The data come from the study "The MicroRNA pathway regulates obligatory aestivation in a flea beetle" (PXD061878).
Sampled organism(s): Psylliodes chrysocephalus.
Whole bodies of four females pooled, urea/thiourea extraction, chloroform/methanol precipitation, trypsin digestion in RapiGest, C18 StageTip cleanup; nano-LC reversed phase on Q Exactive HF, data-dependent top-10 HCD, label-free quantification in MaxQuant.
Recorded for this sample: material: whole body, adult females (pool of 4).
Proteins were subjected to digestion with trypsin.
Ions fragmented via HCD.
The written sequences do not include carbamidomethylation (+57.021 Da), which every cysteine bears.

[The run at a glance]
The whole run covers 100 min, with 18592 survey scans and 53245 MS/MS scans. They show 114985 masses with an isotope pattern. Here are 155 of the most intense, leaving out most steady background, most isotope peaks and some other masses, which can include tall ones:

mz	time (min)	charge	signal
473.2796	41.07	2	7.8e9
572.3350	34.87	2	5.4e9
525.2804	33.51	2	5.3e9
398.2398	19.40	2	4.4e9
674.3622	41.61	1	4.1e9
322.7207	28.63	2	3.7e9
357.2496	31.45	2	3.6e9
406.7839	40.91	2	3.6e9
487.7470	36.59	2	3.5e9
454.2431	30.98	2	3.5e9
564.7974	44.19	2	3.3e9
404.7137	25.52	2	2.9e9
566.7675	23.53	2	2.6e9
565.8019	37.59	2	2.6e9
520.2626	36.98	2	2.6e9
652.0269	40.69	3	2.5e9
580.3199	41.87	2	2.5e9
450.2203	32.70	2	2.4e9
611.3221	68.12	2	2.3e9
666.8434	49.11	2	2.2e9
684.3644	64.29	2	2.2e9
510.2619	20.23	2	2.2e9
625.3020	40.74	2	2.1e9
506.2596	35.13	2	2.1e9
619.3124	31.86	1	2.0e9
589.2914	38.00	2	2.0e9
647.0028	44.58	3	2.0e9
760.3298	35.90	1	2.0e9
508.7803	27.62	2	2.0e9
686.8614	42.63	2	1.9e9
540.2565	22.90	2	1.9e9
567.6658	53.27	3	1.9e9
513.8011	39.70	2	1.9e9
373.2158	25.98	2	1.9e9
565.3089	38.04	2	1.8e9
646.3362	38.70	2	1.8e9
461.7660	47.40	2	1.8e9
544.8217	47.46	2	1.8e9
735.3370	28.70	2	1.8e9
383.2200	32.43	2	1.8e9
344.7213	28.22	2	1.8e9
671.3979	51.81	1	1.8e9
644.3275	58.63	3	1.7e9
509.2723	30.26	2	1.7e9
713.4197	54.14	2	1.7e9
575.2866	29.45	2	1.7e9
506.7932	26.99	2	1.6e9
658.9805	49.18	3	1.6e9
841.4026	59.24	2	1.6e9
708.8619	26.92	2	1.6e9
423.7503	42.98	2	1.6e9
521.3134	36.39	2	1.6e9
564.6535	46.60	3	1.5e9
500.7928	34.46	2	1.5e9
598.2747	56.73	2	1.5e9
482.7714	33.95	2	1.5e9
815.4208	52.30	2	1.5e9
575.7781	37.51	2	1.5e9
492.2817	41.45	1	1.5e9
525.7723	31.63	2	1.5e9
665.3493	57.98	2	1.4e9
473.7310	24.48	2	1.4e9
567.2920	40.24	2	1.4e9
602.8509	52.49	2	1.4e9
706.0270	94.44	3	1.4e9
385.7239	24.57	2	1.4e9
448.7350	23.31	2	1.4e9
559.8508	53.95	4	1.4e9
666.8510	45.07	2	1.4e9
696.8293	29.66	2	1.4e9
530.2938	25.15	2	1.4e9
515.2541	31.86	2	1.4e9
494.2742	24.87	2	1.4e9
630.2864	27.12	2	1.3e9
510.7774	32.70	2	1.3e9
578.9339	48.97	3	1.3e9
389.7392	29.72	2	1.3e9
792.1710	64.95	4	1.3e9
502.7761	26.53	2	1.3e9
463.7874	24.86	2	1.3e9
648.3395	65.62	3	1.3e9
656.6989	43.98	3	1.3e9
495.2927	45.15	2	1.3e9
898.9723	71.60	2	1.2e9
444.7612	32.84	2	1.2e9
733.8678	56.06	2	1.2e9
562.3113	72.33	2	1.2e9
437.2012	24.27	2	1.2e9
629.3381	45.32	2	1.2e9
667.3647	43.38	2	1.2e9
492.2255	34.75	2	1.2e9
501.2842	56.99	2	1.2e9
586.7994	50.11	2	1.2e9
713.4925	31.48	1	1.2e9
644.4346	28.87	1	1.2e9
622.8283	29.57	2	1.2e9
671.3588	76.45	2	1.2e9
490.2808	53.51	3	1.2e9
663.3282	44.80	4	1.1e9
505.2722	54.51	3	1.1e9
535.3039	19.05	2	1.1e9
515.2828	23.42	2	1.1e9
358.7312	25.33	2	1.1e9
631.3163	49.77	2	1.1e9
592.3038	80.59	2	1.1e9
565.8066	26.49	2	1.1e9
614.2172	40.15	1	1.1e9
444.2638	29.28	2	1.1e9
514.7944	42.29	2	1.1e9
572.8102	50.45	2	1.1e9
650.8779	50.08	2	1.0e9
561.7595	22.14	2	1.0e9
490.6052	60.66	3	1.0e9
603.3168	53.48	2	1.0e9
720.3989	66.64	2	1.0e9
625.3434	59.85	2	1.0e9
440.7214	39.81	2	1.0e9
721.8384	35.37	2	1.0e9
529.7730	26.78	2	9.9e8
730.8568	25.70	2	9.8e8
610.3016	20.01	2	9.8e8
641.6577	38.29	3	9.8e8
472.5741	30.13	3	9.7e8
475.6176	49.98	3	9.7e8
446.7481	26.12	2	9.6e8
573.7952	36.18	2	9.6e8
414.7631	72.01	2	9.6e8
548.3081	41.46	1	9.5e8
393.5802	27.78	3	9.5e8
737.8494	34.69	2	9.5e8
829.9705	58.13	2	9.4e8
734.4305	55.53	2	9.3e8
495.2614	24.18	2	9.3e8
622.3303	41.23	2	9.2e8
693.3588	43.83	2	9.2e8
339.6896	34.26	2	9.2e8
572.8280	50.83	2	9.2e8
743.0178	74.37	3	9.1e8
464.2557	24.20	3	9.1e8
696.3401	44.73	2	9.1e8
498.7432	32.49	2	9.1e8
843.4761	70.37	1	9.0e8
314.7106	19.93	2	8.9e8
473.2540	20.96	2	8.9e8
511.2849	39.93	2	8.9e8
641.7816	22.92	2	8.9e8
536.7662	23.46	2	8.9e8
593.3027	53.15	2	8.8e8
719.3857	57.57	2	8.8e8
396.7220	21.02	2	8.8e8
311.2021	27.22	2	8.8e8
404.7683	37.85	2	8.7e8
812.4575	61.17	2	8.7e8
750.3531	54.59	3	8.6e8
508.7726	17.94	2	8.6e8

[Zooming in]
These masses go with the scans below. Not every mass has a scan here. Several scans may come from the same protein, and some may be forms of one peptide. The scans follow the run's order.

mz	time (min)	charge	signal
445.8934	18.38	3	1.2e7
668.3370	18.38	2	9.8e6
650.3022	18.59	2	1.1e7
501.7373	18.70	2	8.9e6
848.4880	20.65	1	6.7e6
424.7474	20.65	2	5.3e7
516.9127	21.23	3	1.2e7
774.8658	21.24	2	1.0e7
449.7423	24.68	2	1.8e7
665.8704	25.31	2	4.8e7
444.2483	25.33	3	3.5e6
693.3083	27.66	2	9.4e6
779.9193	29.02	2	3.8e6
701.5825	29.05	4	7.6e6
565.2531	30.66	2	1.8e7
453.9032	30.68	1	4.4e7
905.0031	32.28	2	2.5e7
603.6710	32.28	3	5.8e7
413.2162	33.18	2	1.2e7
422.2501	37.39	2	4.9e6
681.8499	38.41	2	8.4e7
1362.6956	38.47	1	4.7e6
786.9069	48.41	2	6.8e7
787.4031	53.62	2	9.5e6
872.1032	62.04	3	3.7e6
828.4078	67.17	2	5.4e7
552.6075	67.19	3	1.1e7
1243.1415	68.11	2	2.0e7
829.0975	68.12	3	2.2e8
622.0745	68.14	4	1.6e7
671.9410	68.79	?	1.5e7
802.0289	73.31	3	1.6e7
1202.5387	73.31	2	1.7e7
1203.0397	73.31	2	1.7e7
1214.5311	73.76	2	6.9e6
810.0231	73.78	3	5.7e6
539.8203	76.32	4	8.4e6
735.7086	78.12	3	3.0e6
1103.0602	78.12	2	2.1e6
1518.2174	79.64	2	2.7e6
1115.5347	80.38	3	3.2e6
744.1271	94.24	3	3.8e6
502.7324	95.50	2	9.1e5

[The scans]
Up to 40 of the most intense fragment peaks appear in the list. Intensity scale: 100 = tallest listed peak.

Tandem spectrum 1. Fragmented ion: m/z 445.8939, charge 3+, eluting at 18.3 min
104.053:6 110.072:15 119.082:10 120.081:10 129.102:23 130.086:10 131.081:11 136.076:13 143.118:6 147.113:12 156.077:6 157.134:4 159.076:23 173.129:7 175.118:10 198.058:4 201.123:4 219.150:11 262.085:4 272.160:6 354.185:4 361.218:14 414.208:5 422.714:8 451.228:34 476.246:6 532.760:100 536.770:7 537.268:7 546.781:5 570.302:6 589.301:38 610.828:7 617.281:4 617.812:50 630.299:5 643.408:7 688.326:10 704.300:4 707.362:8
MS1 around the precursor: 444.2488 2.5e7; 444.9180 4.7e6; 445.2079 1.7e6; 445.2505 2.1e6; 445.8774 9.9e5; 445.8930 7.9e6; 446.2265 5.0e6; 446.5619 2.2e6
Likeliest peptide: TGLYGRPDDVSR
Confidence in the match: high, 99%
Assignments:
ion	m/z
a2	131.081
imm Y	136.076
b2	159.076
y1	175.118
b3	272.160
y3	361.218
y7-NH3++	414.208
y7++	422.714
y8++	451.228
y4	476.246
y9++	532.760
y10++	589.301
y11++	617.812
y6	688.326

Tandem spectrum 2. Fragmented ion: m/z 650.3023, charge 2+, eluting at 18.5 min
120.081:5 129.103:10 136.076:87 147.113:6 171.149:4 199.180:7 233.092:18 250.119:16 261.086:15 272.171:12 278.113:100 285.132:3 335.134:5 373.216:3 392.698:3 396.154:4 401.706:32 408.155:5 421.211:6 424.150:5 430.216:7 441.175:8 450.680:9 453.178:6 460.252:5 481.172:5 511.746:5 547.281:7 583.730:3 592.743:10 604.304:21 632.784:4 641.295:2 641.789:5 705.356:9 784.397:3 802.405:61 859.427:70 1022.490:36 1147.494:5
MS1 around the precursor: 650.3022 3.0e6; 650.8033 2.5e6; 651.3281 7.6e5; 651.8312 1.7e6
Likeliest peptide: YNYGPTGSSTPR
Confidence in the match: high, 99%
Assignments:
ion	m/z
imm Y	136.076
a2	250.119
b2-NH3	261.086
y2	272.171
b2	278.113
int. NYG	335.134
y3	373.216
y8-H2O++	392.698
y8++	401.706
y9-H2O++	421.211
b3-NH3	424.150
y9++	430.216
b3	441.175
y4	460.252
b4-NH3	481.172
y10++	511.746
y5	547.281
y6	604.304
parent-H2O++	641.295
parent-NH3++	641.789
y7	705.356
y8-H2O	784.397
y8	802.405
y9	859.427
y10	1022.490

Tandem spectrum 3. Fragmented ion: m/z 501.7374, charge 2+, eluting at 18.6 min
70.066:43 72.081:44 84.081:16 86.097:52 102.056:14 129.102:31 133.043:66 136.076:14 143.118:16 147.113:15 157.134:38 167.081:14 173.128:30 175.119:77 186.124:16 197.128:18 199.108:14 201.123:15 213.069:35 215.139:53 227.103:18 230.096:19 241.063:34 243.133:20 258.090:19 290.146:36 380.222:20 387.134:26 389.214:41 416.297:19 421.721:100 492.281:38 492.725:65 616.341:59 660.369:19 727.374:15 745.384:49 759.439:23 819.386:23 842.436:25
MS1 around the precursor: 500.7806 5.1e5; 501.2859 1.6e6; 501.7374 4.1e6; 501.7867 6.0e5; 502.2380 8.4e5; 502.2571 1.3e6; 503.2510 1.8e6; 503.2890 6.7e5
Likeliest peptide: CPENLVDR
Confidence in the match: high, 99%
Assignments:
ion	m/z
imm P	70.066
imm V	72.081
imm L/I	86.097
imm E	102.056
a1	133.043
y1	175.119
int. PE-CO	199.108
int. PE	227.103
a2	230.096
b2	258.090
y2	290.146
b3	387.134
y3	389.214
y7++	421.721
y5	616.341
y6-H2O	727.374
y6	745.384
y7	842.436

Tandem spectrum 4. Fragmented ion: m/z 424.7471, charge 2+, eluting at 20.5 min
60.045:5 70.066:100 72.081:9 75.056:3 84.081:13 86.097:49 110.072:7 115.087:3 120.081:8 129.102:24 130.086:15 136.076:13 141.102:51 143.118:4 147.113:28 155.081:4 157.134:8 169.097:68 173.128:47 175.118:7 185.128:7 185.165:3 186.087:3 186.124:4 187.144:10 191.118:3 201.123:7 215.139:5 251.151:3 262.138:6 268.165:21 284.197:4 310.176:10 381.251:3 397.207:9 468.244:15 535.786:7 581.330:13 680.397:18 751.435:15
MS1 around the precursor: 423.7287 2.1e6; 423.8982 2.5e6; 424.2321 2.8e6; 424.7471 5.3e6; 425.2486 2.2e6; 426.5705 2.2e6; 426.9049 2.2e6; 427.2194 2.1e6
Likeliest peptide: PAVIASYK
Confidence in the match: high, 99%
Assignments:
ion	m/z
imm S	60.045
imm P	70.066
imm V	72.081
imm K-NH3	84.081
imm L/I	86.097
y1-H2O	129.102
y1-NH3	130.086
imm Y	136.076
a2	141.102
y1	147.113
int. IA-CO	157.134
b2	169.097
int. IA	185.128
b3	268.165
int. AVI	284.197
y2	310.176
b4	381.251
y3	397.207
y4	468.244
y5	581.330
y6	680.397
y7	751.435

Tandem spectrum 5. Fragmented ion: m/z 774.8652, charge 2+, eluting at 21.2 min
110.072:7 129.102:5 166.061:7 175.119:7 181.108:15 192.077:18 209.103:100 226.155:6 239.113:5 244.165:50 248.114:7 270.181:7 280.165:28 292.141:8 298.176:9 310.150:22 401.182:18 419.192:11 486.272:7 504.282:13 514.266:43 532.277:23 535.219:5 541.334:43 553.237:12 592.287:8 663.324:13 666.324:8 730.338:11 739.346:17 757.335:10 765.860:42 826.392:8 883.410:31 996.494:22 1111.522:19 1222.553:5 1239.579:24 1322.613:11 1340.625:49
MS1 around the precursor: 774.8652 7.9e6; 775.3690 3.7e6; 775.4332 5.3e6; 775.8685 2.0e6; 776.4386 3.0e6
Likeliest peptide: AHTQDLGYAGSCIR
Confidence in the match: high, 99%
Assignments:
ion	m/z
imm H	110.072
y1	175.119
a2	181.108
b2	209.103
int. HT	239.113
b3-H2O	292.141
b3	310.150
b5	553.237
y5	592.287
y6	663.324
b6	666.324
y13-H2O++	730.338
y13++	739.346
parent-H2O++	765.860
y7	826.392
y8	883.410
y9	996.494
y10	1111.522
y11-NH3	1222.553
y11	1239.579
y12-H2O	1322.613
y12	1340.625

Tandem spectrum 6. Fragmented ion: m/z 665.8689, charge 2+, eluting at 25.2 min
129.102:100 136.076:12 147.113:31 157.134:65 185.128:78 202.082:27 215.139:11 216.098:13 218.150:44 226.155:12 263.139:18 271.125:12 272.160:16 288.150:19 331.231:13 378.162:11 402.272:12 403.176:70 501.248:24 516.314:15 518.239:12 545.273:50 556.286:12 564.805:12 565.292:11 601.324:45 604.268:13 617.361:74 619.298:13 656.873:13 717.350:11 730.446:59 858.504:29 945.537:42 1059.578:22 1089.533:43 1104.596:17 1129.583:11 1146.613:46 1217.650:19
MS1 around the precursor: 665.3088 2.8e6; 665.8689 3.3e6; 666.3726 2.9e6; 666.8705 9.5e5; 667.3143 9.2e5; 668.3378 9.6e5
Likeliest peptide: IASNSQITNAIAK
Confidence in the match: high, 99%
Assignments:
ion	m/z
y1-H2O	129.102
y1	147.113
a2	157.134
b2	185.128
int. SN	202.082
int. IT	215.139
int. SQ	216.098
y2	218.150
b3	272.160
y3	331.231
y4	402.272
y5	516.314
y11-H2O++	564.805
y11-NH3++	565.292
y6	617.361
y7	730.446
y8	858.504
y9	945.537
y10	1059.578
y11-NH3	1129.583
y11	1146.613
y12	1217.650

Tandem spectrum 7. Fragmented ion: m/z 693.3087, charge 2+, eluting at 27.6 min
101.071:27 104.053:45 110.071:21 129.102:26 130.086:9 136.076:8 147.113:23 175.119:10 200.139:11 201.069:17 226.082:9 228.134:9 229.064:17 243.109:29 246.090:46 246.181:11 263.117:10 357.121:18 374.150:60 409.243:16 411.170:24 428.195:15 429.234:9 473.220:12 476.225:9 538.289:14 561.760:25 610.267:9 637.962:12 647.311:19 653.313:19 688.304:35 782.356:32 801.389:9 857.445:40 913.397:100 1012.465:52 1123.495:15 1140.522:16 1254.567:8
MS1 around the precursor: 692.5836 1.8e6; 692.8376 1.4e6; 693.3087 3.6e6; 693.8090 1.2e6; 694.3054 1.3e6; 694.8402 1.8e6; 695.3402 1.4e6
Likeliest peptide: MNQVMEDEYVK
Confidence in the match: high, 99%
Assignments:
ion	m/z
imm Q	101.071
imm M	104.053
y1-H2O	129.102
y1-NH3	130.086
imm Y	136.076
y1	147.113
int. QV-CO	200.139
int. QV	228.134
b2-NH3	229.064
int. NQ	243.109
b2	246.090
y2	246.181
b3-NH3	357.121
b3	374.150
y3	409.243
b4	473.220
y4	538.289
y9-H2O++	561.760
y5	653.313
y6	782.356
y7	913.397
y8	1012.465
y9-NH3	1123.495
y9	1140.522
y10	1254.567

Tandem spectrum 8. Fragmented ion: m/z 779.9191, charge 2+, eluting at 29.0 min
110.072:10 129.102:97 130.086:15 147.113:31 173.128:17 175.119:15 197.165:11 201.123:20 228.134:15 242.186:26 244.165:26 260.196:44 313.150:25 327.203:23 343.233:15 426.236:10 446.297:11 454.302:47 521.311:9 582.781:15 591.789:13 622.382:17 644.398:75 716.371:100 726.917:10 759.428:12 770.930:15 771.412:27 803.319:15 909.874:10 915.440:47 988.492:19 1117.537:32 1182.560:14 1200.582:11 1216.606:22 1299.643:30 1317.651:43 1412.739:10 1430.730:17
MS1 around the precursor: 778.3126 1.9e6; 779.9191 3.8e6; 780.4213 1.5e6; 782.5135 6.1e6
Likeliest peptide: KLTVENDDPTSVIK
Confidence in the match: high, 99%
Assignments:
ion	m/z
y1-H2O	129.102
y1-NH3	130.086
y1	147.113
int. TV-CO	173.128
int. TV	201.123
b2	242.186
y2	260.196
b3	343.233
y4	446.297
b11-H2O++	591.789
y6	644.398
y7	759.428
parent-NH3++	771.412
b8	915.440
y9	988.492
y10	1117.537
b11-H2O	1182.560
b11	1200.582
y11	1216.606
b12	1299.643
y12	1317.651
y13	1430.730

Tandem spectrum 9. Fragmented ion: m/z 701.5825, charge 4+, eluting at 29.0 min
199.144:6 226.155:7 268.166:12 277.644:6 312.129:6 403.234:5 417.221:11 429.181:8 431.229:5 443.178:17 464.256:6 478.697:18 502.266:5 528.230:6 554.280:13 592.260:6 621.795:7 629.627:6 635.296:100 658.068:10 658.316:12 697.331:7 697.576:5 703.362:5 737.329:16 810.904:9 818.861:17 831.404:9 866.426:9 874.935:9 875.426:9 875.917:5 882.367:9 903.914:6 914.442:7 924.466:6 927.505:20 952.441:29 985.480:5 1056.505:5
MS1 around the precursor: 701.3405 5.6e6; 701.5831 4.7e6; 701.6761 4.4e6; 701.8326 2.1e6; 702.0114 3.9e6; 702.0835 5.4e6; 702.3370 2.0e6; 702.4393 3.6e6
Likeliest peptide: SSHYEGSHAVQSTYNDLPKPQGSWK
Confidence in the match: fairly high, 90%
Assignments:
ion	m/z
b3	312.129
b8++	443.178
y8++	464.256
b9++	478.697
b10++	528.230
b11++	592.260
y23++++	658.068
y23++++ 13C	658.316
parent-NH3++++	697.331
parent-NH3++++ 13C	697.576
y14++	810.904
y22+++	831.404
y15-NH3++	866.426
y15++	874.935
b16++	882.367
y16++	924.466
y8	927.505

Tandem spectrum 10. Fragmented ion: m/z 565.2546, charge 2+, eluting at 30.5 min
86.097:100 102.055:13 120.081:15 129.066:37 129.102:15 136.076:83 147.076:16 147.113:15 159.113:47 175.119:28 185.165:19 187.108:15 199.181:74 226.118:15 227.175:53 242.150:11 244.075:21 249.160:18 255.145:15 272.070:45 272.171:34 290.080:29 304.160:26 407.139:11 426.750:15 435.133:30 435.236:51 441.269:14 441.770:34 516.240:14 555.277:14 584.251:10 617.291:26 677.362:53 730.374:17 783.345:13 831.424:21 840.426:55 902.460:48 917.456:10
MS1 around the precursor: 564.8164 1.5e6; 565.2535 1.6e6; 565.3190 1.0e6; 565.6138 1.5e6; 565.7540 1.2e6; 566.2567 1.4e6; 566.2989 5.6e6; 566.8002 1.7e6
Likeliest peptide: ECYLEYPR
Confidence in the match: high, 99%
Assignments:
ion	m/z
imm L/I	86.097
a1	102.055
imm Y	136.076
y1	175.119
y2-NH3	255.145
b2-H2O	272.070
y2	272.171
b2	290.080
b3-H2O	435.133
y3	435.236
y5	677.362
y6	840.426

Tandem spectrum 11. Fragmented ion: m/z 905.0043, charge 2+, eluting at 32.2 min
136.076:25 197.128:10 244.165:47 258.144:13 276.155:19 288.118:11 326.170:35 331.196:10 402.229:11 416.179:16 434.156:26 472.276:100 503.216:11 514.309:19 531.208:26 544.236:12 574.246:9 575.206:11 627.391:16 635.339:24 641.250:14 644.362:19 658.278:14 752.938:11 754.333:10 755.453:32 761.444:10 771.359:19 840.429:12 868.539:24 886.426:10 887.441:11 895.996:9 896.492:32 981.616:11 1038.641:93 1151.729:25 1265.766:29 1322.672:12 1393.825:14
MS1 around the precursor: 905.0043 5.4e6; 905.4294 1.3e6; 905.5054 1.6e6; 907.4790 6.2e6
Likeliest peptide: TGEQQNIGLIQLNRPK
Confidence in the match: high, 99%
Assignments:
ion	m/z
y2	244.165
b3	288.118
b4	416.179
y4	514.309
b5	544.236
y5	627.391
b6-NH3	641.250
b6	658.278
y13-NH3++	752.938
b7-NH3	754.333
y6	755.453
y13++	761.444
b7	771.359
y7	868.539
parent-H2O++	895.996
parent-NH3++	896.492
y8	981.616
y9	1038.641
y10	1151.729
y11	1265.766
y12	1393.825

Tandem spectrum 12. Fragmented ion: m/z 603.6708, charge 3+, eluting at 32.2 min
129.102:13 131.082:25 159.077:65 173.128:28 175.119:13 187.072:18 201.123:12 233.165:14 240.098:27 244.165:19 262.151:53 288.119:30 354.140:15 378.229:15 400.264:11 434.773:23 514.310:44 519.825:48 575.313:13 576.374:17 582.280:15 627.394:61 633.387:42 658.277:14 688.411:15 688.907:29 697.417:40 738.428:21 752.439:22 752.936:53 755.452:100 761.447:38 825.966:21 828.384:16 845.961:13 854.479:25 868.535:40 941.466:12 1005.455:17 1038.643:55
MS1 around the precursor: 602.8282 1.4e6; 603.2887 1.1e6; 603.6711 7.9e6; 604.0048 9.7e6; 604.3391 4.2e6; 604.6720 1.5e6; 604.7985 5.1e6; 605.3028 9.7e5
The same neutral mass as scan 11, at another charge and at about the same time. The peaks in common include scan 11's b6, y2, y4, y5, y6, y7, y9 and y13++.
Likeliest peptide: TGEQQNIGLIQLNRPK
Confidence in the match: high, 99%
Assignments:
ion	m/z
y1-H2O	129.102
a2	131.082
b2	159.077
int. GE	187.072
y2	244.165
b3	288.119
y6++	378.229
y3	400.264
y7++	434.773
y4	514.310
y9++	519.825
y5	627.394
y11++	633.387
b6	658.277
y12-NH3++	688.907
y12++	697.417
y6-NH3	738.428
y13-NH3++	752.936
y6	755.452
y13++	761.447
y14++	825.966
b8	828.384
y15-NH3++	845.961
y15++	854.479
y7	868.535
b9	941.466
y9	1038.643

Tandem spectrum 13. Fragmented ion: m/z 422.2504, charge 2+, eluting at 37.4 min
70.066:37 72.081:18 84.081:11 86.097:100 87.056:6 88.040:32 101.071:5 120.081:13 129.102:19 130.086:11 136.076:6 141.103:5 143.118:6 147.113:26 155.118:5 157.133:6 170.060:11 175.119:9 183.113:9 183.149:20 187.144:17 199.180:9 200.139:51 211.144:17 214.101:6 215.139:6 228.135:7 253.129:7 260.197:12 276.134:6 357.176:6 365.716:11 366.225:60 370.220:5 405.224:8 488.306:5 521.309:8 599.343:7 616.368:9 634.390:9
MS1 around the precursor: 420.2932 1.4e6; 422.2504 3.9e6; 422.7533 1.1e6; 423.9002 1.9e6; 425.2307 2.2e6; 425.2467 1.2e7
Likeliest peptide: NIQDLLK
Confidence in the match: very low, 30%
Runners-up: NIQDLIK, very low, 30%
Leucine and isoleucine cannot be told apart here.
Assignments (best match):
ion	m/z
imm K-NH3	84.081
imm L/I	86.097
a1	87.056
imm D	88.040
imm Q	101.071
y1-H2O	129.102
y1-NH3	130.086
y1	147.113
a2	200.139
b2	228.135
y2	260.197
int. IQD	357.176
y4	488.306
y5-NH3	599.343
y5	616.368

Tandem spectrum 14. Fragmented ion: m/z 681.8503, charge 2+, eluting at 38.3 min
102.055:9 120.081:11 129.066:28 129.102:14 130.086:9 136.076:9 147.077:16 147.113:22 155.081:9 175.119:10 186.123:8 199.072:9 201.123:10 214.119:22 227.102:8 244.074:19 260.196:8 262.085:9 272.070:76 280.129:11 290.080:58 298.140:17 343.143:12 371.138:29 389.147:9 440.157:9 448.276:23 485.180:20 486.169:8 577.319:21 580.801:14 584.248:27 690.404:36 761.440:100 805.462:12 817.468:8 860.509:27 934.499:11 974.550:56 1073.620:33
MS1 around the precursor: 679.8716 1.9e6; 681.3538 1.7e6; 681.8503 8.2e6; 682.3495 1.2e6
Likeliest peptide: ECVNVALESTLK
Confidence in the match: high, 99%
Assignments:
ion	m/z
a1	102.055
y1-H2O	129.102
y1-NH3	130.086
y1	147.113
int. VN-CO	186.123
int. VN	214.119
y2	260.196
a2	262.085
b2-H2O	272.070
b2	290.080
b3-H2O	371.138
b3	389.147
y4	448.276
b4-H2O	485.180
b4-NH3	486.169
y5	577.319
b5-H2O	584.248
y6	690.404
y7	761.440
y8	860.509
y9	974.550
y10	1073.620

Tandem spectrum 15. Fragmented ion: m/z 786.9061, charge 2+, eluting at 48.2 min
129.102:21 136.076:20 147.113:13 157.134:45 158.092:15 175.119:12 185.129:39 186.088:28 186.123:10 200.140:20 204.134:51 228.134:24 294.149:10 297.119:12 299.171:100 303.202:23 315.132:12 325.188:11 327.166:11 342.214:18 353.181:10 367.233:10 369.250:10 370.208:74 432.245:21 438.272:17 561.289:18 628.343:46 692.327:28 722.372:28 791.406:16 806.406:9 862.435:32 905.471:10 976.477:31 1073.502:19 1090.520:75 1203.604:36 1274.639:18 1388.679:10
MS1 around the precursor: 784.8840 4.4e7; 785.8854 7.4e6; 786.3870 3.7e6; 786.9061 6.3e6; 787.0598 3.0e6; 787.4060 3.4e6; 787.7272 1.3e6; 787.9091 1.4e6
Likeliest peptide: ALNALNNGLMEEVGK
Confidence in the match: high, 99%
Assignments:
ion	m/z
y1-H2O	129.102
y1	147.113
a2	157.134
int. NA-CO	158.092
b2	185.129
int. NA	186.088
y2-H2O	186.123
int. LN-CO	200.140
y2	204.134
int. LN	228.134
b3	299.171
y3	303.202
a4	342.214
b4-NH3	353.181
b4	370.208
y4	432.245
y5	561.289
y6	692.327
y8	862.435
y9	976.477
y10-NH3	1073.502
y10	1090.520
y11	1203.604
y12	1274.639
y13	1388.679

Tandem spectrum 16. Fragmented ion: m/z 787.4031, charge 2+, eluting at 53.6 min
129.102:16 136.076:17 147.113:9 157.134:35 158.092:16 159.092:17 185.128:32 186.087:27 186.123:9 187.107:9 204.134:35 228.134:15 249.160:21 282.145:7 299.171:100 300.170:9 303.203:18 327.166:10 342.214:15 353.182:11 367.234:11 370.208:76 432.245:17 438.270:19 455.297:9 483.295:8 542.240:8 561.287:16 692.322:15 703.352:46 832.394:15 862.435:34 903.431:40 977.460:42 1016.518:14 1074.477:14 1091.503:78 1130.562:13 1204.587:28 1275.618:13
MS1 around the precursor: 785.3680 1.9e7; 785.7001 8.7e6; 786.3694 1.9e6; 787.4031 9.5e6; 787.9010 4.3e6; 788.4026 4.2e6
Against scan 15, the neutral mass is about 0.99 Da heavier. Shared peaks include that scan's b4, y1, y2, y3, y4, y5, y6 and y8. Shifted by that mass: scan 15's y9 to 977.460, y10 to 1091.503, y11 to 1204.587, y12 to 1275.618.
Likeliest peptide: ALNALNN(deam)GLMEEVGK
Confidence in the match: fairly high, 90%
Assignments:
ion	m/z
y1-H2O	129.102
y1	147.113
a2	157.134
int. NA-CO	158.092
b2	185.128
int. NA	186.087
y2-H2O	186.123
y2-NH3	187.107
y2	204.134
int. LN	228.134
b3-NH3	282.145
b3	299.171
y3	303.203
a4	342.214
b4-NH3	353.182
b4	370.208
y4	432.245
a5	455.297
b5	483.295
y5	561.287
y6	692.322
y8	862.435
y9	977.460
y10-NH3	1074.477
y10	1091.503
y11	1204.587
y12	1275.618

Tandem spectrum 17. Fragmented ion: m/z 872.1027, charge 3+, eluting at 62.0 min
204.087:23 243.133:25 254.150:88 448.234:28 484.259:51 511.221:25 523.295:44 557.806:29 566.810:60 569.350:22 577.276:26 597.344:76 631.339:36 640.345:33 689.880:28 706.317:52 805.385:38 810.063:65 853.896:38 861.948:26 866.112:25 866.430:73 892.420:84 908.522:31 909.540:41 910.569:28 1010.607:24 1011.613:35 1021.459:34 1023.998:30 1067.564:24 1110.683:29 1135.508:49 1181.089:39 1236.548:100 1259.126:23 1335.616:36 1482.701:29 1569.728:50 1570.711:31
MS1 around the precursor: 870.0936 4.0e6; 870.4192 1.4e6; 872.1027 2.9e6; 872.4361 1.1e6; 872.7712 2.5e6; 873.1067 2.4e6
Likeliest peptide: PGVSNLINIHSFVTNESVEEICR
Confidence in the match: high, 99%
Assignments:
ion	m/z
int. EI	243.133
b3	254.150
y3	448.234
b10++	523.295
b11-H2O++	557.806
b11++	566.810
y4	577.276
b12-H2O++	631.339
b12++	640.345
b13++	689.880
y5	706.317
y6	805.385
y14++	853.896
b16++	861.948
parent-NH3+++	866.430
y7	892.420
b9	908.522
y8	1021.459
y17++	1023.998
y9	1135.508
y20++	1181.089
y10	1236.548
y22++	1259.126
y11	1335.616
y12	1482.701
y13	1569.728

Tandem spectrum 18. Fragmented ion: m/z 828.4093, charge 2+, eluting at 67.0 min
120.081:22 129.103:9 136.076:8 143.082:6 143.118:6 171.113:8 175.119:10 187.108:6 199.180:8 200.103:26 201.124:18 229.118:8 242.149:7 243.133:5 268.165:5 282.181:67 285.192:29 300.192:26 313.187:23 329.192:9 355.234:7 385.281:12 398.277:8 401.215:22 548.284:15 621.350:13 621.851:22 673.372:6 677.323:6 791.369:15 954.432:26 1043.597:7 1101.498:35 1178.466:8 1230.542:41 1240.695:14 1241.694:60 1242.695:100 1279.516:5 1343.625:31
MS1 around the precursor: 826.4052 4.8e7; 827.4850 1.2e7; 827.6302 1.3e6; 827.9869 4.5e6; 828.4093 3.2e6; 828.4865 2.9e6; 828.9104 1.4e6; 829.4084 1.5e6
Likeliest peptide: AAGLLEFYNEFPER
Confidence in the match: high, 99%
Assignments:
ion	m/z
imm F	120.081
imm Y	136.076
b2	143.082
y1	175.119
b3	200.103
int. AGL	242.149
a4	285.192
b4	313.187
int. AGLL	355.234
y3	401.215
y4	548.284
y5	677.323
y6	791.369
y7	954.432
y8	1101.498
y9	1230.542
y10	1343.625

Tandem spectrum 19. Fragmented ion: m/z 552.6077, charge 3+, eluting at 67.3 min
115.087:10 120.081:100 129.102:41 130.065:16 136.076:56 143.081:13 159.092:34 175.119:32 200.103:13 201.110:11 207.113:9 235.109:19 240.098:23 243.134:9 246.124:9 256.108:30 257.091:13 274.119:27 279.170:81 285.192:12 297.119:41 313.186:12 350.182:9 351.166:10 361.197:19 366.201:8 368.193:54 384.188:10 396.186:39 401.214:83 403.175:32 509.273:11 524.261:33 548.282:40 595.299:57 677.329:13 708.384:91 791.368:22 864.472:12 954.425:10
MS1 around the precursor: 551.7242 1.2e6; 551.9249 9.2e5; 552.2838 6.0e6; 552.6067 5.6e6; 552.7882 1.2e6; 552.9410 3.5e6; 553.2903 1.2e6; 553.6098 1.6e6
The same neutral mass as scan 18, in a different charge state and at about the same time. Shared peaks include scan 18's b3, b4, y1, y3, y4, y5, y6 and y7.
Likeliest peptide: AAGLLEFYNEFPER
Confidence in the match: high, 99%
Assignments:
ion	m/z
a2	115.087
imm F	120.081
imm Y	136.076
b2	143.081
y1	175.119
b3	200.103
y3++	201.110
a4	285.192
b4	313.186
y3-NH3	384.188
y6++	396.186
y3	401.214
y4	548.282
y5	677.329
y6	791.368
y7	954.425

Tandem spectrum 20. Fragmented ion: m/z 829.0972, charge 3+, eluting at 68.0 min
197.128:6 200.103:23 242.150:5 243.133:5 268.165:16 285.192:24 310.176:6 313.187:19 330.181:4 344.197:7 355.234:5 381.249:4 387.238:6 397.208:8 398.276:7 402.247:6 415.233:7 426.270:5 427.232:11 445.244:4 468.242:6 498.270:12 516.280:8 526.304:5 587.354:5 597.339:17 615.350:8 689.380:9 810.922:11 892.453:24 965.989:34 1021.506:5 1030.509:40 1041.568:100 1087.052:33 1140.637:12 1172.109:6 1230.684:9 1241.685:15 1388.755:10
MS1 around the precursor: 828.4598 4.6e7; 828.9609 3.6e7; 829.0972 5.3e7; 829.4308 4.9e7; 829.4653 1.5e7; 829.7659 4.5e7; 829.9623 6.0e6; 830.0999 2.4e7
Against scan 18, this peptide measures about 829.47 Da heavier. The peaks in common include scan 18's b3 and b4. Shifted by that mass: scan 18's y3 to 1230.684 (y11 here).
Likeliest peptide: AAGLLEFYNEFPERPAVIASYK
Confidence in the match: high, 99%
Assignments:
ion	m/z
b3	200.103
int. AGL	242.150
int. LE	243.133
a4	285.192
y2	310.176
b4	313.187
int. AGLL	355.234
int. PAVI	381.249
y3	397.208
a5	398.276
b5	426.270
y4	468.242
y12++	689.380
y14++	810.922
y15++	892.453
y16++	965.989
y17-H2O++	1021.506
y17++	1030.509
y18++	1087.052
y20++	1172.109
y11	1230.684
Probably mixed in: APVFTVPLSNIDNLR (2+), giving b3 268.165, y3 402.247, b4 415.233, b5 516.280, b6 615.350, y9 1041.568, y10 1140.637, y11 1241.685, y12 1388.755

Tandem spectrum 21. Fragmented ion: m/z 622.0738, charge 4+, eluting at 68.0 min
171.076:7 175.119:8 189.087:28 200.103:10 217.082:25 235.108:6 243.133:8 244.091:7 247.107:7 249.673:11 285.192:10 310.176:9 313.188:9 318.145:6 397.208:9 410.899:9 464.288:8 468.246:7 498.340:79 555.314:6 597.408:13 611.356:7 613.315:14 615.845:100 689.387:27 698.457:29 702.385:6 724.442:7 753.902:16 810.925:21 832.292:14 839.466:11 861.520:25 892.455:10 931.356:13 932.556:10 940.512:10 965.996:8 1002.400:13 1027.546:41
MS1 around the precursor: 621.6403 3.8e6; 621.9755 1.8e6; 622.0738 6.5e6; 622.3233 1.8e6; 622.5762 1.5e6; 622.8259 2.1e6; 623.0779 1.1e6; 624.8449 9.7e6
Same neutral mass as scan 20, in a different charge state and at about the same time. The peaks in common include that scan's b4, y2, y3, y4, y12++, y14++, y15++ and y16++.
Likeliest peptide: AAGLLEFYNEFPERPAVIASYK
Confidence in the match: high, 99%
Assignments:
ion	m/z
b3	200.103
a4	285.192
y2	310.176
b4	313.188
y3	397.208
y11+++	410.899
y4	468.246
b6	555.314
y11++	615.845
y12++	689.387
b7	702.385
y13++	753.902
y14++	810.925
y15++	892.455
y16++	965.996

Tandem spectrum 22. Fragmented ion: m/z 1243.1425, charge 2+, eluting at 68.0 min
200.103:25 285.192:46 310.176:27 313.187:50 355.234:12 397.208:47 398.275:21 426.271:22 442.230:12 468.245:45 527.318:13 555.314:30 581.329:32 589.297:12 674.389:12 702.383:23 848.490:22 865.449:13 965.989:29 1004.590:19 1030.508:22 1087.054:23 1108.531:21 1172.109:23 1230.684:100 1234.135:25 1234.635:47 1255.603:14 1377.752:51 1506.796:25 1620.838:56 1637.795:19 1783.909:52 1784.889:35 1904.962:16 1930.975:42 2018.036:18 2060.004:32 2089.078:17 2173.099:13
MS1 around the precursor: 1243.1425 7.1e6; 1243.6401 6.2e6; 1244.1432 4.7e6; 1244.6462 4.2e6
The same neutral mass as scan 20, in a different charge state and at about the same time. Shared peaks include that scan's y2, y3, y4, y11, y16++, y17++, y18++ and y20++.
Likeliest peptide: AAGLLEFYNEFPERPAVIASYK
Confidence in the match: high, 99%
Assignments:
ion	m/z
b3	200.103
a4	285.192
y2	310.176
b4	313.187
int. AGLL	355.234
y3	397.208
a5	398.275
b5	426.271
y4	468.245
a6	527.318
b6	555.314
y5	581.329
a7	674.389
b7	702.383
y8	848.490
b8	865.449
y16++	965.989
y9	1004.590
y17++	1030.508
y18++	1087.054
b10	1108.531
y20++	1172.109
y11	1230.684
parent-H2O++	1234.135
parent-NH3++	1234.635
b11	1255.603
y12	1377.752
y13	1506.796
y14	1620.838
b14	1637.795
y15	1783.909
b17	1904.962
y16	1930.975
b18	2018.036
y17	2060.004
b19	2089.078
y18	2173.099

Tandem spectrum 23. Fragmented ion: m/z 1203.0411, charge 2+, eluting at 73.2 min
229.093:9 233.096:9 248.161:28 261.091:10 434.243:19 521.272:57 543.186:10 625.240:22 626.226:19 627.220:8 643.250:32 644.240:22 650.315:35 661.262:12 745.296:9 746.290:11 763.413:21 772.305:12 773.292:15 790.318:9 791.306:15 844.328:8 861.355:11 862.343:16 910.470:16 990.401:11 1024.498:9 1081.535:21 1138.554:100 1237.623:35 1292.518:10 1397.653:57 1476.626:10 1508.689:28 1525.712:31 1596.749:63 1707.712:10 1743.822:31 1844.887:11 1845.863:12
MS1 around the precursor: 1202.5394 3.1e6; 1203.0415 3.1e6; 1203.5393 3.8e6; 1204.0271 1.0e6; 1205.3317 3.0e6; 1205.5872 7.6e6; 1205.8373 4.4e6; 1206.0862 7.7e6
Likeliest peptide: EMANNTFAQCVGGNFLESWTK as its M+1 isotope
Confidence in the match: high, 99%
Assignments:
ion	m/z
int. NN	229.093
a2	233.096
y2	248.161
b2	261.091
y3	434.243
y4	521.272
b5-NH3	543.186
b6-H2O	643.250
b6-NH3	644.240
y5	650.315
b6	661.262
b7-H2O	790.318
b7-NH3	791.306
b8-H2O	861.355
b8-NH3	862.343
y7	910.470
b9-NH3	990.401
y9	1081.535
y10	1138.554
y11	1237.623
y12	1397.653
y13-NH3	1508.689
y13	1525.712
y14	1596.749
y15	1743.822

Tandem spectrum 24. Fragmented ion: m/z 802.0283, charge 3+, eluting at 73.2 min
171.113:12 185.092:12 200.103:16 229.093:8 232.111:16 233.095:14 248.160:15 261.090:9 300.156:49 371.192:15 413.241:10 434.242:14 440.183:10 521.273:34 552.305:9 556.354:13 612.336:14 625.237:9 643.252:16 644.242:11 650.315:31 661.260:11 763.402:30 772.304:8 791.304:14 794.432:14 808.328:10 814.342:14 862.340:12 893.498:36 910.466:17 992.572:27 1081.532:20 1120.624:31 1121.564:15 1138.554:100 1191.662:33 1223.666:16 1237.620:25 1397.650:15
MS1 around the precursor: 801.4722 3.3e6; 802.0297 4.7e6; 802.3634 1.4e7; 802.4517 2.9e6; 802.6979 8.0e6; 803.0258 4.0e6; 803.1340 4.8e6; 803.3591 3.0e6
Likeliest peptide: EMANNTFAQCVGGNFLESWTK
Confidence in the match: high, 99%
Assignments:
ion	m/z
int. AQ	200.103
int. NN	229.093
a2	233.095
y2	248.160
b2	261.090
y3	434.242
y4	521.273
b6-H2O	643.252
y5	650.315
b6	661.260
y6	763.402
b7-NH3	791.304
b7	808.328
b8-NH3	862.340
y7	910.466
y9	1081.532
y10	1138.554
y11	1237.620
y12	1397.650
Probably mixed in: LGELAQVVELEYLK (2+), giving b2 171.113, b3 300.156, b4 413.241, y4 552.305, b6 612.336, y6 794.432, y7 893.498, y8 992.572, y9 1120.624, y10 1191.662

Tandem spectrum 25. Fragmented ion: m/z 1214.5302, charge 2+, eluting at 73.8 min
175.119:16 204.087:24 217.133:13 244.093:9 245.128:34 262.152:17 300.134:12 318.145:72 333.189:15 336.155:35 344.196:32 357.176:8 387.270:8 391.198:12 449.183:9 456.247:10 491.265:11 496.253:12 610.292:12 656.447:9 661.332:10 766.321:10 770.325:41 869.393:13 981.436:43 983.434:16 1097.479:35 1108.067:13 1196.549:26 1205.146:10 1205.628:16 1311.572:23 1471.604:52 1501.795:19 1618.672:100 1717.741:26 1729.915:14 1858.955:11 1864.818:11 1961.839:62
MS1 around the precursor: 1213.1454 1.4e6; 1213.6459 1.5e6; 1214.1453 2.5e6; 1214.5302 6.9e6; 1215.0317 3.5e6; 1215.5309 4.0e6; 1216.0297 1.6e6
Likeliest peptide: FSTMPFVFCDVNNVCNYASR
Confidence in the match: high, 99%
Assignments:
ion	m/z
y1	175.119
int. PF-CO	217.133
int. PF	245.128
y2	262.152
b3-H2O	318.145
y3	333.189
b3	336.155
int. PFV	344.196
b4-H2O	449.183
int. PFVF	491.265
y4	496.253
y5	610.292
int. PFVFCD	766.321
y6	770.325
y7	869.393
y16++	981.436
y8	983.434
y9	1097.479
y10	1196.549
y11	1311.572
y12	1471.604
y13	1618.672
y14	1717.741
y15	1864.818

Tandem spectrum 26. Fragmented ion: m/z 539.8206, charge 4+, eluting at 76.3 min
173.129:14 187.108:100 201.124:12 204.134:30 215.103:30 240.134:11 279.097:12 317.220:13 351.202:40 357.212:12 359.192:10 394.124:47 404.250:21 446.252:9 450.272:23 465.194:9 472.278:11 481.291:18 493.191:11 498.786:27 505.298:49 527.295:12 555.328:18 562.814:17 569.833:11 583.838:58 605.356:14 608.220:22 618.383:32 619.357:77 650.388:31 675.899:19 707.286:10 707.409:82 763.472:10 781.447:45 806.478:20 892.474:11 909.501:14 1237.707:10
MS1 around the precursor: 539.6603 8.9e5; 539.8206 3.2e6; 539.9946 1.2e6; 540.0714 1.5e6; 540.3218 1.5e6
Likeliest peptide: KYNAHLVLGIGALVGSIVFGK
Confidence in the match: high, 99%
Assignments:
ion	m/z
int. SI-CO	173.129
y2-NH3	187.108
int. SI	201.124
y2	204.134
y3	351.202
int. LVGS	357.212
y4	450.272
b9++	498.786
b10++	555.328
b11++	583.838
b12++	619.357
y6	650.388
b13++	675.899
y7	707.409
y16-NH3++	763.472
y8	806.478
b12	1237.707

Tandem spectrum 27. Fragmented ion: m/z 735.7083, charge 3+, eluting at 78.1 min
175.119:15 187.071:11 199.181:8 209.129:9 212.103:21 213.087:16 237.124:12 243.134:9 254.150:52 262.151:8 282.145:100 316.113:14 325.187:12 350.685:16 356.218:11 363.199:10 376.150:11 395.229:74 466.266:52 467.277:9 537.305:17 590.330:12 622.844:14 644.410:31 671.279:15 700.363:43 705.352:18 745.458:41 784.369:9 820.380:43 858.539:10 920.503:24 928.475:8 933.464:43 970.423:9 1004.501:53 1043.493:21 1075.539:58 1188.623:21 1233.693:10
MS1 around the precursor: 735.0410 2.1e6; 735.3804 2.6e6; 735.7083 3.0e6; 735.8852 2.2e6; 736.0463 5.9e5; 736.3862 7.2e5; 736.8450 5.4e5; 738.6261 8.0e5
Likeliest peptide: GEPGAACVDIPDYLTGSLLVR as its M+2 isotope
Confidence in the match: fairly high, 90%
Assignments:
ion	m/z
y1	175.119
b2	187.071
y6	644.410
y7	745.458
y8	858.539
b10	970.423
y11	1233.693

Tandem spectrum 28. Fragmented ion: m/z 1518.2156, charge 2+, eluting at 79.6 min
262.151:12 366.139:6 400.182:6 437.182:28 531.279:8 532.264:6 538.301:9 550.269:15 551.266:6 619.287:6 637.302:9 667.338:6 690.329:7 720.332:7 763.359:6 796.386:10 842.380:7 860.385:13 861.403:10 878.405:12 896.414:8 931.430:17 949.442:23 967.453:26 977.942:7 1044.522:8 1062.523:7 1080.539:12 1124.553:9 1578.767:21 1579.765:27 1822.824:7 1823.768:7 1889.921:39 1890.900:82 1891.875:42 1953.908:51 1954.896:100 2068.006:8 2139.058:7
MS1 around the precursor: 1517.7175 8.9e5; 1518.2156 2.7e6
Likeliest peptide: SYWLSTSAAIPMM(ox)PVEESQIEEYISR as its M+2 isotope
Confidence in the match: low, 60%
Runners-up: SYWLSTSAAIPM(ox)MPVEESQIEEYISR as its M+2 isotope, very low, 30%
The fragments leave the site open.
Assignments (best match):
ion	m/z
y2	262.151
b3	437.182
b4-H2O	532.264
y4	538.301
b4	550.269
b5-H2O	619.287
b5	637.302
y5	667.338
b6-H2O	720.332
y6	796.386
b8-H2O	878.405
b8	896.414
b9-H2O	949.442
b9	967.453
b10-H2O	1062.523
b10	1080.539
y9	1124.553
y13	1578.767
y13 13C	1579.765
b17-H2O	1891.875
y16	1953.908
y16 13C	1954.896

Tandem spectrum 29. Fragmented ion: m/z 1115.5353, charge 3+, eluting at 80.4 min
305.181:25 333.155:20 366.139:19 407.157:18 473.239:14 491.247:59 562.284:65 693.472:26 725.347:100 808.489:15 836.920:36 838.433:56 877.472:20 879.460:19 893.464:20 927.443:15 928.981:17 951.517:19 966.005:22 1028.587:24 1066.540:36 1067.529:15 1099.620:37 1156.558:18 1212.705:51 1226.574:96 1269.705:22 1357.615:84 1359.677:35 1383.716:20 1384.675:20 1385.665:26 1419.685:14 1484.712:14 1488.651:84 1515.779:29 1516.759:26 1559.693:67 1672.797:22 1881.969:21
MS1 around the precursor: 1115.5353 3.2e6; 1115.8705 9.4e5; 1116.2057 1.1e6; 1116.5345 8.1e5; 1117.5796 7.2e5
Likeliest peptide: KPLIAAVN(deam)GYALGGGCELAMMCDIIYAGESAK
Confidence in the match: high, 98%
Assignments:
ion	m/z
y3	305.181
int. N(deam)GYA	407.157
y5-H2O	473.239
y5	491.247
y6	562.284
b7	693.472
y7	725.347
b8	808.489
b17++	836.920
y8	838.433
b18++	893.464
b19++	928.981
y9	951.517
b10	1028.587
y10	1066.540
b11	1099.620
b12	1212.705
y11	1226.574
b13	1269.705
y12	1357.615
y13	1488.651
y14	1559.693
y15	1672.797

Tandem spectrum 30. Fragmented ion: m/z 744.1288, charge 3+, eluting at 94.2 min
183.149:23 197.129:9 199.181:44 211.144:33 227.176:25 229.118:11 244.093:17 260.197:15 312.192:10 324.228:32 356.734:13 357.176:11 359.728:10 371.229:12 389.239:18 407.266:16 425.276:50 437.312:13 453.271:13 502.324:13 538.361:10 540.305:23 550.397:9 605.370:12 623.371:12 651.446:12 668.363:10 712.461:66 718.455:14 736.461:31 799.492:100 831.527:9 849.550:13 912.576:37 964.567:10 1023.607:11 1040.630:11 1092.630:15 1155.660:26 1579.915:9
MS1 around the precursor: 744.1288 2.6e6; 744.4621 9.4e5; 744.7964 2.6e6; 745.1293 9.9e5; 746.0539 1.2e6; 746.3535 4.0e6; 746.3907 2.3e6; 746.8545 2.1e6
Likeliest peptide: LLPLLTPTLLDQLSPLIELK
Confidence in the match: high, 99%
Assignments:
ion	m/z
int. LP-CO	183.149
a2	199.181
int. LP	211.144
b2	227.176
int. LD	229.118
int. DQ	244.093
y2	260.197
int. LTP	312.192
b3	324.228
y6++	356.734
int. LDQ	357.176
y3-H2O	371.229
y3	389.239
int. PLLT	425.276
b4	437.312
int. PLIE	453.271
y4	502.324
int. PTLLD	540.305
b5	550.397
b6	651.446
int. PTLLDQ	668.363
y6	712.461
y7	799.492
b8-H2O	831.527
b8	849.550
y8	912.576
y9-NH3	1023.607
y9	1040.630
y10	1155.660

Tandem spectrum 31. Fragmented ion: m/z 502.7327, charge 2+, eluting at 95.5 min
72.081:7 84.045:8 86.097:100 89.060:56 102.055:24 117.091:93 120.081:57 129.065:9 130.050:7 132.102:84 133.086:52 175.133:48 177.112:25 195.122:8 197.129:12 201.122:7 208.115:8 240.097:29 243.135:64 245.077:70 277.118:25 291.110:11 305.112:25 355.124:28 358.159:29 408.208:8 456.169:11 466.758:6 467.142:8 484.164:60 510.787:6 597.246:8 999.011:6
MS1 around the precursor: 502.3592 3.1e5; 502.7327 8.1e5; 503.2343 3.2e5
Likeliest peptide: (pyro)-QQDELFEL
Confidence in the match: high, 99%
Assignments:
ion	m/z
a1	84.045
imm L/I	86.097
imm E	102.055
imm F	120.081
y1	132.102
b2	240.097
y2-H2O	243.135
int. DE	245.077
int. FE	277.118
b3	355.124
int. DEL	358.159
y3	408.208
a4	456.169
b4-NH3	467.142
b4	484.164
b5	597.246

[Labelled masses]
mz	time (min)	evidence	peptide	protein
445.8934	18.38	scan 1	TGLYGRPDDVSR	Collagen IV NC1 domain-containing protein (A0A9P0D0J9)
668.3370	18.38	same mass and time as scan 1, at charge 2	TGLYGRPDDVSR	Collagen IV NC1 domain-containing protein (A0A9P0D0J9)
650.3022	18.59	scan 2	YNYGPTGSSTPR	Collagen IV NC1 domain-containing protein (A0A9P0D0J9)
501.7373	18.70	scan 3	CPENLVDR	Collagen IV NC1 domain-containing protein (A0A9P0D0J9)
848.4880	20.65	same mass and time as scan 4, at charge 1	PAVIASYK	Deltamethrin resistance protein prag01 domain-containing protein (A0A9P0CMH2)
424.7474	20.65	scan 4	PAVIASYK	Deltamethrin resistance protein prag01 domain-containing protein (A0A9P0CMH2)
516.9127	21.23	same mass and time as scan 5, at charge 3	AHTQDLGYAGSCIR	Collagen IV NC1 domain-containing protein (A0A9P0D0J9)
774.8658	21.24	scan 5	AHTQDLGYAGSCIR	Collagen IV NC1 domain-containing protein (A0A9P0D0J9)
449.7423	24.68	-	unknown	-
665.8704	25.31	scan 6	IASNSQITNAIAK	Probable enoyl-CoA hydratase, mitochondrial (A0A9P0G7N4)
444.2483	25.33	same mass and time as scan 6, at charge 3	IASNSQITNAIAK	Probable enoyl-CoA hydratase, mitochondrial (A0A9P0G7N4)
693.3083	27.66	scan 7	MNQVMEDEYVK	Uncharacterized protein (A0A9P0G9V1)
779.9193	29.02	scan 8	KLTVENDDPTSVIK	Uncharacterized protein (A0A9P0G9V1)
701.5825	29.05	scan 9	SSHYEGSHAVQSTYNDLPKPQGSWK	Deltamethrin resistance protein prag01 domain-containing protein (A0A9P0CMH2)
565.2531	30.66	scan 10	ECYLEYPR	Uncharacterized protein (A0A9P0G9V1)
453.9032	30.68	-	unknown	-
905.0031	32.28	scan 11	TGEQQNIGLIQLNRPK	Probable enoyl-CoA hydratase, mitochondrial (A0A9P0G7N4)
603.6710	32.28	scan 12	TGEQQNIGLIQLNRPK	Probable enoyl-CoA hydratase, mitochondrial (A0A9P0G7N4)
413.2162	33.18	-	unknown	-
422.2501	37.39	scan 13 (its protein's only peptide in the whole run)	NIQDLLK (only a guess)	GOLD domain-containing protein (A0A9P0G8M9), if the peptide is right (rests on one peptide)
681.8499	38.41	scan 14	ECVNVALESTLK	Probable enoyl-CoA hydratase, mitochondrial (A0A9P0G7N4)
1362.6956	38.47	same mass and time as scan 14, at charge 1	ECVNVALESTLK	Probable enoyl-CoA hydratase, mitochondrial (A0A9P0G7N4)
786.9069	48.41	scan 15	ALNALNNGLMEEVGK	Probable enoyl-CoA hydratase, mitochondrial (A0A9P0G7N4)
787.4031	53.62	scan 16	ALNALNN(deam)GLMEEVGK	Probable enoyl-CoA hydratase, mitochondrial (A0A9P0G7N4)
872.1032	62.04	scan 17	PGVSNLINIHSFVTNESVEEICR	Tryptophan--tRNA ligase, mitochondrial (A0A9P0GF42)
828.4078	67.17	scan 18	AAGLLEFYNEFPER	Deltamethrin resistance protein prag01 domain-containing protein (A0A9P0CMH2)
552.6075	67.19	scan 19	AAGLLEFYNEFPER	Deltamethrin resistance protein prag01 domain-containing protein (A0A9P0CMH2)
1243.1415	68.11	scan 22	AAGLLEFYNEFPERPAVIASYK	Deltamethrin resistance protein prag01 domain-containing protein (A0A9P0CMH2)
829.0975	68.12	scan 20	AAGLLEFYNEFPERPAVIASYK	Deltamethrin resistance protein prag01 domain-containing protein (A0A9P0CMH2)
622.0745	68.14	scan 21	AAGLLEFYNEFPERPAVIASYK	Deltamethrin resistance protein prag01 domain-containing protein (A0A9P0CMH2)
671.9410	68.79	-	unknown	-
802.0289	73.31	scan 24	EMANNTFAQCVGGNFLESWTK	Probable enoyl-CoA hydratase, mitochondrial (A0A9P0G7N4)
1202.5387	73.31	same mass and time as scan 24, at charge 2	EMANNTFAQCVGGNFLESWTK	Probable enoyl-CoA hydratase, mitochondrial (A0A9P0G7N4)
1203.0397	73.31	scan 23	EMANNTFAQCVGGNFLESWTK as its M+1 isotope	Probable enoyl-CoA hydratase, mitochondrial (A0A9P0G7N4)
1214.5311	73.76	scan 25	FSTMPFVFCDVNNVCNYASR	Collagen IV NC1 domain-containing protein (A0A9P0D0J9)
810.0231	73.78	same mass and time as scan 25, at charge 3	FSTMPFVFCDVNNVCNYASR	Collagen IV NC1 domain-containing protein (A0A9P0D0J9)
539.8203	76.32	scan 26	KYNAHLVLGIGALVGSIVFGK	Deltamethrin resistance protein prag01 domain-containing protein (A0A9P0CMH2)
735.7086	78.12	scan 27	GEPGAACVDIPDYLTGSLLVR as its M+2 isotope	Collagen IV NC1 domain-containing protein (A0A9P0D0J9)
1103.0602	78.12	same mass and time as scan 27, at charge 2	GEPGAACVDIPDYLTGSLLVR as its M+2 isotope	Collagen IV NC1 domain-containing protein (A0A9P0D0J9)
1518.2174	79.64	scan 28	SYWLSTSAAIPMM(ox)PVEESQIEEYISR as its M+2 isotope (site uncertain)	Collagen IV NC1 domain-containing protein (A0A9P0D0J9)
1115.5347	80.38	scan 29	KPLIAAVN(deam)GYALGGGCELAMMCDIIYAGESAK	Probable enoyl-CoA hydratase, mitochondrial (A0A9P0G7N4)
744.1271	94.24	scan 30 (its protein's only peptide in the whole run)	LLPLLTPTLLDQLSPLIELK	MYND-type domain-containing protein (A0A9P0D441) (rests on one peptide)
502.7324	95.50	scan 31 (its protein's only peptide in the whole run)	(pyro)-QQDELFEL	LysM domain-containing protein (A0A9P0C9K6) (rests on one peptide)

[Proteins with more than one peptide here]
- Scans 1, 2, 3, 5, 25, 27 and 28: 7 peptides of Collagen IV NC1 domain-containing protein (PSYICH_LOCUS8565, A0A9P0D0J9). These scans cover residues 33-44, 115-126, 1039-1046, 1830-1850, 1882-1895, 1897-1916 and 1920-1945 of its 2068 residues.
- Scans 4, 9, 18, 19, 20, 21, 22 and 26: 5 peptides of Deltamethrin resistance protein prag01 domain-containing protein (PSYICH_LOCUS4115, A0A9P0CMH2). These scans cover residues 21-45 and 54-96 of its 96 residues.
- Scans 6, 11, 12, 14, 15, 16, 23, 24 and 29: 6 peptides of Probable enoyl-CoA hydratase, mitochondrial (PSYICH_LOCUS2354, A0A9P0G7N4). These scans cover residues 48-78, 109-129, 135-166 and 236-260 of its 297 residues.
- Scans 7, 8 and 10: 3 peptides of Uncharacterized protein (PSYICH_LOCUS3220, A0A9P0G9V1). These scans cover residues 10-23, 99-109 and 135-142 of its 170 residues.